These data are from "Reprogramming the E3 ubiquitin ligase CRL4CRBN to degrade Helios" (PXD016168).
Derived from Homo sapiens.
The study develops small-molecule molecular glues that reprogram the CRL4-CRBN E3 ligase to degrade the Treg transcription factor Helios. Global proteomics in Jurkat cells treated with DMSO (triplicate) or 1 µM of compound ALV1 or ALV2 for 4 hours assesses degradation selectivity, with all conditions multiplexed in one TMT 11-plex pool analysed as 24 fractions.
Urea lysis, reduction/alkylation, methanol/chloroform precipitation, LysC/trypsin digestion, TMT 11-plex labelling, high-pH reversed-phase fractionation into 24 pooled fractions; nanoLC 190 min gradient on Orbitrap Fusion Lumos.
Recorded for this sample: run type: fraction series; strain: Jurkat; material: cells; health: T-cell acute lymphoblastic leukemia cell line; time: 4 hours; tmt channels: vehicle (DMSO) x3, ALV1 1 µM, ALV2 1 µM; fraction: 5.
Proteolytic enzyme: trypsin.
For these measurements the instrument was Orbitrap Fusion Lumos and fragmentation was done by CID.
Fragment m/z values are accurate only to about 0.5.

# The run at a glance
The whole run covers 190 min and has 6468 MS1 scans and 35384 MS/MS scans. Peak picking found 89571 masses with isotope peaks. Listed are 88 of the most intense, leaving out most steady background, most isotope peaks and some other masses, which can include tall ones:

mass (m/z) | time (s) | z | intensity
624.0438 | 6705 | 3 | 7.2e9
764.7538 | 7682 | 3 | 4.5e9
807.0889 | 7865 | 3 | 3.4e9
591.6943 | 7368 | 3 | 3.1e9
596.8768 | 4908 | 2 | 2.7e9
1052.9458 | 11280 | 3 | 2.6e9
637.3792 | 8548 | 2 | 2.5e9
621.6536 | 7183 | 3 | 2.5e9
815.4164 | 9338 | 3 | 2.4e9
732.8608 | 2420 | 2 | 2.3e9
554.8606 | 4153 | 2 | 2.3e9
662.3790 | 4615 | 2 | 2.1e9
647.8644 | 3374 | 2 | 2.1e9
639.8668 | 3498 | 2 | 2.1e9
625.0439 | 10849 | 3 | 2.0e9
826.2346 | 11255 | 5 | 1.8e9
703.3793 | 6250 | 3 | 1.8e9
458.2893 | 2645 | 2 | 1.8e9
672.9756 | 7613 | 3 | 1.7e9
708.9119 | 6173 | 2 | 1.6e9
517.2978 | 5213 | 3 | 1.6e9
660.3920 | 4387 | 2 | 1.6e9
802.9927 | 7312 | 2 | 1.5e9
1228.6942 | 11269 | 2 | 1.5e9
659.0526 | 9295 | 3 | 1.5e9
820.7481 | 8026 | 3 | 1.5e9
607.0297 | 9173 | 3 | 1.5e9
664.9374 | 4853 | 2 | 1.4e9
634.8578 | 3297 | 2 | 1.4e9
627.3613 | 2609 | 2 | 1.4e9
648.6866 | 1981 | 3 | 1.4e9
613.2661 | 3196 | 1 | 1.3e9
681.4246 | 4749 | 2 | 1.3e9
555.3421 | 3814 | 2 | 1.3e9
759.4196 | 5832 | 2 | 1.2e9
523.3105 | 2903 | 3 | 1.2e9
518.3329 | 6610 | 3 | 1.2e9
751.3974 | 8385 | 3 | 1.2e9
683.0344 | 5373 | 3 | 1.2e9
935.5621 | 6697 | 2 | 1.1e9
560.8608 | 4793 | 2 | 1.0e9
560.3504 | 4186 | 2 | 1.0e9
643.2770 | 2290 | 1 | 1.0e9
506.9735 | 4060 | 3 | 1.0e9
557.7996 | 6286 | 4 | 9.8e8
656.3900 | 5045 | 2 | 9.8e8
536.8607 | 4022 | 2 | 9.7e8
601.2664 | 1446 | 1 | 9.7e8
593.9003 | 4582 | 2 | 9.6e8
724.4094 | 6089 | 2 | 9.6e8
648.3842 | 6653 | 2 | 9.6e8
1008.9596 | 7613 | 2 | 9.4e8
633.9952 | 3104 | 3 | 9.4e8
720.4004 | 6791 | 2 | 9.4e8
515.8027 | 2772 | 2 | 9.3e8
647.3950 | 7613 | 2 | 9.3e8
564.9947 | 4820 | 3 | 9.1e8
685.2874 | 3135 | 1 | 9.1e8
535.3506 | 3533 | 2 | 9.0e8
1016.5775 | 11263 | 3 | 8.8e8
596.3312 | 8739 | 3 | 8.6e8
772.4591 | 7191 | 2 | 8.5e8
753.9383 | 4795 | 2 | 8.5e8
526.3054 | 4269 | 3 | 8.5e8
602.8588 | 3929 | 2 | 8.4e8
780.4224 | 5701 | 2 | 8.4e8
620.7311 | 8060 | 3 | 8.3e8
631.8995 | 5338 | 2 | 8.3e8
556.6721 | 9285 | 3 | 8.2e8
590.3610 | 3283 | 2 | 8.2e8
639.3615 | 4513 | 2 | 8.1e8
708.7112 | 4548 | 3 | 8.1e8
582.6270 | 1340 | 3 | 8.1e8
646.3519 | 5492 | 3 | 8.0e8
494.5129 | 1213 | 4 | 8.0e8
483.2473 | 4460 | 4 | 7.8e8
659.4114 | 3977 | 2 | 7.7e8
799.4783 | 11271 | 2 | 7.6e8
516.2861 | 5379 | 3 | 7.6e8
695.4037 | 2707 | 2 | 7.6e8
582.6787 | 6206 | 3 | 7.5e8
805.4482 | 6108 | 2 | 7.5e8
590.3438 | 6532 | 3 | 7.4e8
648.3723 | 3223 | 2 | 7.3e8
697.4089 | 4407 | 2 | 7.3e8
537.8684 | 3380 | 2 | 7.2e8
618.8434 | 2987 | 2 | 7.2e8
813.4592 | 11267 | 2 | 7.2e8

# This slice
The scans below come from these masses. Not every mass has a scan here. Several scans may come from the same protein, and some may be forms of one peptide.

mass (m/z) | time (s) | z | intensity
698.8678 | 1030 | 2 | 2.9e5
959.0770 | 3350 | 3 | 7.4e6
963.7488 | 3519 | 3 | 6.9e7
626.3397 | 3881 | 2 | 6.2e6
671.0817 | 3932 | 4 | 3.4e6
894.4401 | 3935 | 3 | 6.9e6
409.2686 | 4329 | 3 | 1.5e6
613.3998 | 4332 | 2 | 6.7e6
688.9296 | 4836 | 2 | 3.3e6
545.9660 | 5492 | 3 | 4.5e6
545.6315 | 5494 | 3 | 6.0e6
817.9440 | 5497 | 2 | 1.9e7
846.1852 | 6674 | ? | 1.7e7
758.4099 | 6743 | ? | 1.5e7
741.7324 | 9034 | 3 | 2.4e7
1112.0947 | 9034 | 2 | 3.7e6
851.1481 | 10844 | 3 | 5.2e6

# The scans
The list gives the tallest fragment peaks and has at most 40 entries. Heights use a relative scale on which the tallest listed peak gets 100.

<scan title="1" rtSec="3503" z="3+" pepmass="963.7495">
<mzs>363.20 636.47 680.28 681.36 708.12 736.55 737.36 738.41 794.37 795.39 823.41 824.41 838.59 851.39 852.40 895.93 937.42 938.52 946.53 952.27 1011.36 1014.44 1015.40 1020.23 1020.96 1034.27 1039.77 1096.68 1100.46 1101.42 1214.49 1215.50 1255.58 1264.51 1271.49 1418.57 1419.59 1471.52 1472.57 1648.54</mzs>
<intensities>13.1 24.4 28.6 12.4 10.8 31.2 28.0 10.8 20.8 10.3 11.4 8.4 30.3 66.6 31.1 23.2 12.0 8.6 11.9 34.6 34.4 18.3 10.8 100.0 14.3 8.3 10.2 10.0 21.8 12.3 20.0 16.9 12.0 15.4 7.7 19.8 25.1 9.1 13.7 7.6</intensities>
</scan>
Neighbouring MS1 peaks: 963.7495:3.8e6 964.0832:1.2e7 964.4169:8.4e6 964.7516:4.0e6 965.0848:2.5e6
Fragment annotation:
m/z 1020.23: b20++
m/z 851.39: y9
m/z 1011.36: b20-H2O++
m/z 736.55: y16++
m/z 852.40: y9 13C
m/z 838.59: y18++
m/z 680.28: y6
m/z 737.36: y7
m/z 636.47: b12++
m/z 1100.46: b10
m/z 794.37: y8
m/z 1214.49: b11
m/z 1418.57: b13
m/z 1014.44: y10
m/z 1215.50: b11 13C
m/z 1264.51: b26++
m/z 363.20: y3
m/z 681.36: y6 13C
m/z 1101.42: b10 13C
m/z 937.42: b9
m/z 823.41: b7
m/z 708.12: y15++
m/z 1015.40: y10 13C
m/z 1096.68: b23-H2O++
m/z 1471.52: y16
m/z 1034.27: y22++
m/z 1271.49: b12
Best hit: (+229.16)-GSYGGGDGGYNGFGGDGGNYGGGPGYSSR(+14.02), probability 0.35; else something else, probability 0.65
Source protein: Heterogeneous nuclear ribonucleoprotein A3 (HNRNPA3, P51991), if the peptide is right

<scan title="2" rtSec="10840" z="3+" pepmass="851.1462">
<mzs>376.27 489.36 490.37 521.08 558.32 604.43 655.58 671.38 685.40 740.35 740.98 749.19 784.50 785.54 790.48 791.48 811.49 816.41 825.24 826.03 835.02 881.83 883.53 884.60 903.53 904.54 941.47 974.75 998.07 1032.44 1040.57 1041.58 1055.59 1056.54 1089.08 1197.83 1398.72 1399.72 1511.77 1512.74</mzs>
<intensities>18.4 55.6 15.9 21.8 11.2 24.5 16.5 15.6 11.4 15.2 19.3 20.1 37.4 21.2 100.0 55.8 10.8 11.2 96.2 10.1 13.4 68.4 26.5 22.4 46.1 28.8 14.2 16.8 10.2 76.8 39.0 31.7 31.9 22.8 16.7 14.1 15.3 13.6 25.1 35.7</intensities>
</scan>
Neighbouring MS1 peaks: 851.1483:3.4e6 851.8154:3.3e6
Fragment annotation:
m/z 790.48: y4
m/z 825.24: b14++
m/z 1032.44: b17++
m/z 881.83: b15++
m/z 791.48: y4 13C
m/z 489.36: y2
m/z 903.53: y5
m/z 1040.57: y6
m/z 784.50: b5
m/z 1055.59: b8
m/z 1041.58: y6 13C
m/z 904.54: y5 13C
m/z 883.53: b6
m/z 1511.77: b13
m/z 604.43: y3
m/z 1056.54: b8 13C
m/z 521.08: y6++
m/z 785.54: b5 13C
m/z 749.19: y11++
m/z 376.27: y1
m/z 974.75: b16++
m/z 655.58: b11-H2O++
m/z 490.37: y2 13C
m/z 671.38: b4
m/z 1398.72: b12
m/z 941.47: y15++
m/z 1399.72: b12 13C
m/z 835.02: y13++
m/z 558.32: b3
m/z 816.41: b14-NH3++ or b14-H2O++
Best hit: (+229.16)-QAELIVGDQSGAIHIWDLK(+229.16), probability 0.99
Source protein: Target of rapamycin complex subunit LST8 (MLST8, Q9BVC4)

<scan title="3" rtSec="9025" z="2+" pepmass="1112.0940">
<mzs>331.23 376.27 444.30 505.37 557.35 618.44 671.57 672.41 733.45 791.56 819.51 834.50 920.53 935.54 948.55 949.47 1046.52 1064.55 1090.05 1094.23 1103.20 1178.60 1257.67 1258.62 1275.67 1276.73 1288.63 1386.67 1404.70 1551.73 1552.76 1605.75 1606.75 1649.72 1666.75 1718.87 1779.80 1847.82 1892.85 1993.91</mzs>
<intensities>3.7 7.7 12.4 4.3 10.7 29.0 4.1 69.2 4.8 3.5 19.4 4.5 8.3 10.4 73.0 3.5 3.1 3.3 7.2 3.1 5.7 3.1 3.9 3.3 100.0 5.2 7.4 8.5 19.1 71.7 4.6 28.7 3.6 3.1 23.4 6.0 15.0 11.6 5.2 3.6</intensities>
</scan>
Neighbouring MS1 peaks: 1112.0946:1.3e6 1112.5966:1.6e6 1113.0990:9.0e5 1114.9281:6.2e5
Fragment annotation:
m/z 1275.67: y9
m/z 948.55: b6
m/z 1551.73: y11
m/z 672.41: b4
m/z 618.44: y3
m/z 1605.75: b12
m/z 1666.75: y12
m/z 819.51: b5
m/z 1404.70: y10
m/z 1779.80: y13
m/z 444.30: b2
m/z 1847.82: b14
m/z 557.35: b3
m/z 935.54: y6
m/z 1386.67: y10-H2O
m/z 920.53: a6
m/z 376.27: y1
m/z 1288.63: b9
m/z 1718.87: b13
m/z 1103.20: parent-H2O++
m/z 1892.85: y14
m/z 1276.73: y9 13C
m/z 733.45: y4
m/z 1552.76: y11 13C
m/z 834.50: y5
m/z 505.37: y2
m/z 1257.67: y9-H2O
m/z 331.23: b1
m/z 1606.75: b12 13C
m/z 949.47: b6 13C
m/z 791.56: a5
m/z 1064.55: y7
m/z 1046.52: y7-H2O
m/z 1178.60: y8
m/z 1649.72: y12-NH3
Best hit: (+229.16)-TIIDFEPNETTDLEK(+229.16), probability 0.99
Source protein: Probable helicase with zinc finger domain (HELZ, P42694)

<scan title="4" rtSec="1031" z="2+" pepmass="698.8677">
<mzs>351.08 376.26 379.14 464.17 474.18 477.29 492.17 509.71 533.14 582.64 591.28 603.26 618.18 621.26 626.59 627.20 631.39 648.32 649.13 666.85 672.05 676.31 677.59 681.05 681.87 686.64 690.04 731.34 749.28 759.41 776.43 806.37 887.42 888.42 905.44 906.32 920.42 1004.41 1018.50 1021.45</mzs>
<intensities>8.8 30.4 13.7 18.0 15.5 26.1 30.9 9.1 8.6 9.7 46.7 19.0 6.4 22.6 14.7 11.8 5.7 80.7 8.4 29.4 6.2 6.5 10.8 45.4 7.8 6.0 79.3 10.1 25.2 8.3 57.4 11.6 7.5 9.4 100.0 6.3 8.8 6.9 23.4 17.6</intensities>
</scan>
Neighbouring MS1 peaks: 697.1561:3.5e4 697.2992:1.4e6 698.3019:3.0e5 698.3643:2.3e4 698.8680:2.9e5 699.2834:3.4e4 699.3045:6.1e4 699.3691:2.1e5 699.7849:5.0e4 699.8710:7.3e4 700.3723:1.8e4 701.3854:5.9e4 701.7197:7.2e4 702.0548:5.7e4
Fragment annotation: none made
Best hit: unknown

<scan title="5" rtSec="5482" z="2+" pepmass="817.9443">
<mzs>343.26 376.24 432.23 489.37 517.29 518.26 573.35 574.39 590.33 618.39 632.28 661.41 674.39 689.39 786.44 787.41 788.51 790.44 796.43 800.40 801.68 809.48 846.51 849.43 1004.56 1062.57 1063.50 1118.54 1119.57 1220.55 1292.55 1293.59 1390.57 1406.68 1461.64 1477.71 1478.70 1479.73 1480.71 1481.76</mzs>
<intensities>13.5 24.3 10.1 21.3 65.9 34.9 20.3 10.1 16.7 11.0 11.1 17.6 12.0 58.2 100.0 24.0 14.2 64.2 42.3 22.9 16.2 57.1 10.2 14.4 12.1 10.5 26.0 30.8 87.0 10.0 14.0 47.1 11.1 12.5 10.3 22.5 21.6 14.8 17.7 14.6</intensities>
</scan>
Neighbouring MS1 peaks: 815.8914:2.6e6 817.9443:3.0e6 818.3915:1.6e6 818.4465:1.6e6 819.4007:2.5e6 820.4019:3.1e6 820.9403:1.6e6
Fragment annotation:
m/z 517.29: y5
m/z 1118.54: b8
m/z 573.35: b3
m/z 1292.55: y12
m/z 343.26: b1
m/z 674.39: b4
m/z 632.28: y6
m/z 1062.57: y10
m/z 846.51: a6
m/z 574.39: b3 13C
Best hit: (+229.16)-LTETLSEDTLAGR, probability 0.99
Source protein: Probable helicase with zinc finger domain (HELZ, P42694)

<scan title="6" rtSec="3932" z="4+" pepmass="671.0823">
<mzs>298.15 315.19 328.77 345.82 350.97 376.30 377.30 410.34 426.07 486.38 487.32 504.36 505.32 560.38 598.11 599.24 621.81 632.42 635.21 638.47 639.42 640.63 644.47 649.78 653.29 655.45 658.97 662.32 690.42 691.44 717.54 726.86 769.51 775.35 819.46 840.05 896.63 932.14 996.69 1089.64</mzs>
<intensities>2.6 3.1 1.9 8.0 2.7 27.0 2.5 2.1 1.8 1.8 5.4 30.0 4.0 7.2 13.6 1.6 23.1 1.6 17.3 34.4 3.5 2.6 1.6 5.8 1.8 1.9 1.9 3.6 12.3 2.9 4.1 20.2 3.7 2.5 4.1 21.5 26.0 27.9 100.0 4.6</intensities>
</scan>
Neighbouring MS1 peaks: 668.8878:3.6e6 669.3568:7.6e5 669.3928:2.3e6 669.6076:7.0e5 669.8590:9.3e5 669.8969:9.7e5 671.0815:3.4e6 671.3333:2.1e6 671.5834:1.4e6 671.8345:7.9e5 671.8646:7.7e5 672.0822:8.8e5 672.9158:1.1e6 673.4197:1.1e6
Fragment annotation:
m/z 996.69: b16++
m/z 504.36: y2
m/z 932.14: b15++
m/z 376.30: y1
m/z 896.63: b14++
m/z 840.05: b13++
m/z 690.42: y3
m/z 345.82: y3++
m/z 487.32: y2-NH3
m/z 1089.64: b17++
m/z 819.46: y4
m/z 505.32: y2 13C
m/z 691.44: y3 13C
m/z 377.30: y1 13C
m/z 775.35: b12++
m/z 410.34: y4++
Best hit: (+229.16)-YGAQC(+57.02)TSAHSQEELAEWQK(+229.16), probability 0.90
Source protein: Probable helicase with zinc finger domain (HELZ, P42694)

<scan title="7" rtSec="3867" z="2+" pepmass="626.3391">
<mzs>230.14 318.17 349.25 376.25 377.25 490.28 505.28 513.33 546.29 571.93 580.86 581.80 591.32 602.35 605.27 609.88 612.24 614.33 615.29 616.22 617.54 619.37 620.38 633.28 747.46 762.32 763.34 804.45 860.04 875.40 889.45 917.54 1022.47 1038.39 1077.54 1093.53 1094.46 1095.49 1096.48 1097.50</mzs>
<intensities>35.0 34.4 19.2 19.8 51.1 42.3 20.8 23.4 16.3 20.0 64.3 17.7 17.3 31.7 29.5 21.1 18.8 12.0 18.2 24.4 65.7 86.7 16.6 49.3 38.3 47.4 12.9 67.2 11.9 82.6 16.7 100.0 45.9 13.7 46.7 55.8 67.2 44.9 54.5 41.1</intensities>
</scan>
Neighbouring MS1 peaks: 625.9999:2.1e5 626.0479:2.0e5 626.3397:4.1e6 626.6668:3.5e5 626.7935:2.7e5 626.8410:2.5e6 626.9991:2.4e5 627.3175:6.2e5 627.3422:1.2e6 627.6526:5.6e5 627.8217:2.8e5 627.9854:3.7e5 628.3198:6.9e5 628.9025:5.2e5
Fragment annotation:
m/z 917.54: b6
m/z 619.37: b3
m/z 875.40: y7
m/z 804.45: b5
m/z 617.54: parent-H2O++
m/z 377.25: b1
m/z 633.28: y5
m/z 762.32: y6
m/z 1077.54: b7
m/z 490.28: b2
m/z 747.46: b4
m/z 616.22: y5-NH3
m/z 505.28: y4
m/z 349.25: a1
m/z 615.29: y5-H2O
m/z 591.32: a3
m/z 620.38: b3 13C
m/z 763.34: y6 13C
Best hit: (+229.16)-FLEQGIC(+57.02)R, probability 0.99
Source protein: Probable helicase with zinc finger domain (HELZ, P42694)

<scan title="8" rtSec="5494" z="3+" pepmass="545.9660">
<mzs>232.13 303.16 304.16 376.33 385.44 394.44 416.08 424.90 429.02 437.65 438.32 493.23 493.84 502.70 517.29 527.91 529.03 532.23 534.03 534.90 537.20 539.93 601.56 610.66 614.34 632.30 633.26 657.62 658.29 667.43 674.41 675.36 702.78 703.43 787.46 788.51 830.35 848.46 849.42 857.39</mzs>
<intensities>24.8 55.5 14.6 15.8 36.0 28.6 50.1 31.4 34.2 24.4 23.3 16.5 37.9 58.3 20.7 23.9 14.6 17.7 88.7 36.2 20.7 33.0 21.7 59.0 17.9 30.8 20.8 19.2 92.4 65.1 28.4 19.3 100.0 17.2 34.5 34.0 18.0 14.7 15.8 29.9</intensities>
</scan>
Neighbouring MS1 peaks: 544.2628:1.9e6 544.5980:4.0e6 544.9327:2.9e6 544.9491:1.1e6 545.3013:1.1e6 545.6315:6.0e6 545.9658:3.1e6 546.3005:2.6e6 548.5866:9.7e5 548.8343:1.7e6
Fragment annotation:
m/z 702.78: b11++
m/z 610.66: b9++
m/z 502.70: b7++
m/z 303.16: y3
m/z 787.46: b5
m/z 539.93: parent-H2O+++
m/z 424.90: y8++
m/z 632.30: y6
m/z 674.41: b4
m/z 232.13: y2
m/z 437.65: b6++
m/z 517.29: y5
m/z 830.35: y8-H2O
m/z 614.34: y6-H2O
m/z 532.23: y10++
m/z 493.23: b7-H2O++
m/z 848.46: y8
Best hit: (+229.16)-LTETLSEDTLAGR at M+1, probability 0.99
Source protein: Probable helicase with zinc finger domain (HELZ, P42694)

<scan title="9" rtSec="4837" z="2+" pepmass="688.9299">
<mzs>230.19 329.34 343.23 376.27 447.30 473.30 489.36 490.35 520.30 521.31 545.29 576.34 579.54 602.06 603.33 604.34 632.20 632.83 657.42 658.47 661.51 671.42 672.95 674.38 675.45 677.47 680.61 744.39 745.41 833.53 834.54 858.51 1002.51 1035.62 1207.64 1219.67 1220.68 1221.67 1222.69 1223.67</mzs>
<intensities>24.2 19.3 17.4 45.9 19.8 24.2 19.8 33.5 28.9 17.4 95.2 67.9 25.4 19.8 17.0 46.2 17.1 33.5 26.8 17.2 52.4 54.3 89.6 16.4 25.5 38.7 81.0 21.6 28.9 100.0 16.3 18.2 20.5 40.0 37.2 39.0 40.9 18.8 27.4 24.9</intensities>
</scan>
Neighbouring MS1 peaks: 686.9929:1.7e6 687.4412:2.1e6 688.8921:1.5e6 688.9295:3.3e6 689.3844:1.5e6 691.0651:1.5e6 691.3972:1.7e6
Fragment annotation:
m/z 833.53: y6
m/z 376.27: y1
m/z 520.30: y3
m/z 744.39: b5
m/z 343.23: b1
m/z 603.33: a4
m/z 834.54: y6 13C
Best hit: (+229.16)-LNSSLIGSK(+229.16), probability 0.95
Source protein: Lipoyl amidotransferase LIPT1, mitochondrial (LIPT1, Q9Y234)

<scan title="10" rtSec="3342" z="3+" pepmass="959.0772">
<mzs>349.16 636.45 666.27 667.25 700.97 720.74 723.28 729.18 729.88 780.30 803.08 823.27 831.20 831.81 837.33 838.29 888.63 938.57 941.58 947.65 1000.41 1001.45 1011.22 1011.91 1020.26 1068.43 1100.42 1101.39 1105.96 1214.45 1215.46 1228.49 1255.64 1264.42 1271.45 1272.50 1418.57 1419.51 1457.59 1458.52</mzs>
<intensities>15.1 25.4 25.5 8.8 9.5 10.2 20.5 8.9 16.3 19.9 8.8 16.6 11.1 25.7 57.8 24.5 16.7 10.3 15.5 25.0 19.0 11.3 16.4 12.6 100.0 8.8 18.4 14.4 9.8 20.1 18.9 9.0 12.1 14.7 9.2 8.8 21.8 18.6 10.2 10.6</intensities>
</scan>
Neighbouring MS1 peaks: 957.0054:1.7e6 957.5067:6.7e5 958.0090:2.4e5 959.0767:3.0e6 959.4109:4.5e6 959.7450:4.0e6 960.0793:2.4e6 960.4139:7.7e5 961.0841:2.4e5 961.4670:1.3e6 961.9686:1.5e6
Fragment annotation:
m/z 1020.26: b20++
m/z 837.33: y9
m/z 831.81: y18++
m/z 666.27: y6
m/z 636.45: b12++
m/z 838.29: y9 13C
m/z 1418.57: b13
m/z 723.28: y7
m/z 1214.45: b11
m/z 780.30: y8
m/z 1000.41: y10
m/z 1215.46: b11 13C
m/z 1419.51: b13 13C
m/z 1100.42: b10
m/z 888.63: y19++
m/z 823.27: b7
m/z 349.16: y3
m/z 1264.42: b26++
m/z 1101.39: b10 13C
m/z 1001.45: y10 13C
m/z 1458.52: b14-NH3
m/z 938.57: b19++
m/z 1457.59: y16
m/z 700.97: y15++
m/z 1271.45: b12
m/z 1228.49: y13
m/z 729.18: y16++ or b14-H2O++
m/z 803.08: y17++
m/z 1272.50: b12 13C
m/z 667.25: y6 13C
Best hit: (+229.16)-GSYGGGDGGYNGFGGDGGNYGGGPGYSSR, probability 0.90
Source protein: Heterogeneous nuclear ribonucleoprotein A3 (HNRNPA3, P51991)

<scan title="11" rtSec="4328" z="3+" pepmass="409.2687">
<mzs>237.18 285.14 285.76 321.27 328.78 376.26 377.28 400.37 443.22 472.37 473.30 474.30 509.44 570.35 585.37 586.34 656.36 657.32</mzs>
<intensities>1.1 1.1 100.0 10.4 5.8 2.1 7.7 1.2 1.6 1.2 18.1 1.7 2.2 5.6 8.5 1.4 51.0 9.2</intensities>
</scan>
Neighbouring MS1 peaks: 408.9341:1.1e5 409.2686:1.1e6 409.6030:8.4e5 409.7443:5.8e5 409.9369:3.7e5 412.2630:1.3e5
Fragment annotation:
m/z 285.76: y3++
m/z 656.36: b4
m/z 473.30: y2
m/z 321.27: y4++
m/z 657.32: b4 13C
m/z 585.37: b3
m/z 377.28: b5++
m/z 328.78: b4++
m/z 570.35: y3
m/z 376.26: y1
m/z 474.30: y2 13C
m/z 586.34: b3 13C
Best hit: (+229.16)-ELIAPPK(+229.16), probability 0.98
Source protein: Probable helicase with zinc finger domain (HELZ, P42694)

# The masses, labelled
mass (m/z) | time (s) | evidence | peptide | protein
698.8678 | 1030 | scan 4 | unlabelled | -
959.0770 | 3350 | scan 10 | (+229.16)-GSYGGGDGGYNGFGGDGGNYGGGPGYSSR | HNRNPA3
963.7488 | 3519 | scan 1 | (+229.16)-GSYGGGDGGYNGFGGDGGNYGGGPGYSSR(+14.02) (only a guess) | HNRNPA3, if the peptide is right
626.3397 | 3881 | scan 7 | (+229.16)-FLEQGIC(+57.02)R | HELZ
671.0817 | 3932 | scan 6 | (+229.16)-YGAQC(+57.02)TSAHSQEELAEWQK(+229.16) | HELZ
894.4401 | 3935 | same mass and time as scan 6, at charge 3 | (+229.16)-YGAQC(+57.02)TSAHSQEELAEWQK(+229.16) | HELZ
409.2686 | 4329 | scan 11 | (+229.16)-ELIAPPK(+229.16) | HELZ
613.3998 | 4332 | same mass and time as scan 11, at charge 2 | (+229.16)-ELIAPPK(+229.16) | HELZ
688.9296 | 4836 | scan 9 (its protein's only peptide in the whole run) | (+229.16)-LNSSLIGSK(+229.16) | LIPT1 (rests on one peptide)
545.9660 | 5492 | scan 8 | (+229.16)-LTETLSEDTLAGR at M+1 | HELZ
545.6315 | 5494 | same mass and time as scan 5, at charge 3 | (+229.16)-LTETLSEDTLAGR | HELZ
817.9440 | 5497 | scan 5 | (+229.16)-LTETLSEDTLAGR | HELZ
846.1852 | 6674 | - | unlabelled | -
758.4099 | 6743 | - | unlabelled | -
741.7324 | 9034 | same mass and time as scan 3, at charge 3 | (+229.16)-TIIDFEPNETTDLEK(+229.16) | HELZ
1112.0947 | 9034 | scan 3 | (+229.16)-TIIDFEPNETTDLEK(+229.16) | HELZ
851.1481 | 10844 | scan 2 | (+229.16)-QAELIVGDQSGAIHIWDLK(+229.16) | MLST8

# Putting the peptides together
- Scans 3, 5, 6, 7, 8 and 11: 5 peptides of Probable helicase with zinc finger domain (HELZ, P42694). These scans cover residues 187-213, 412-426, 513-525 and 1829-1835 of its 1942 residues.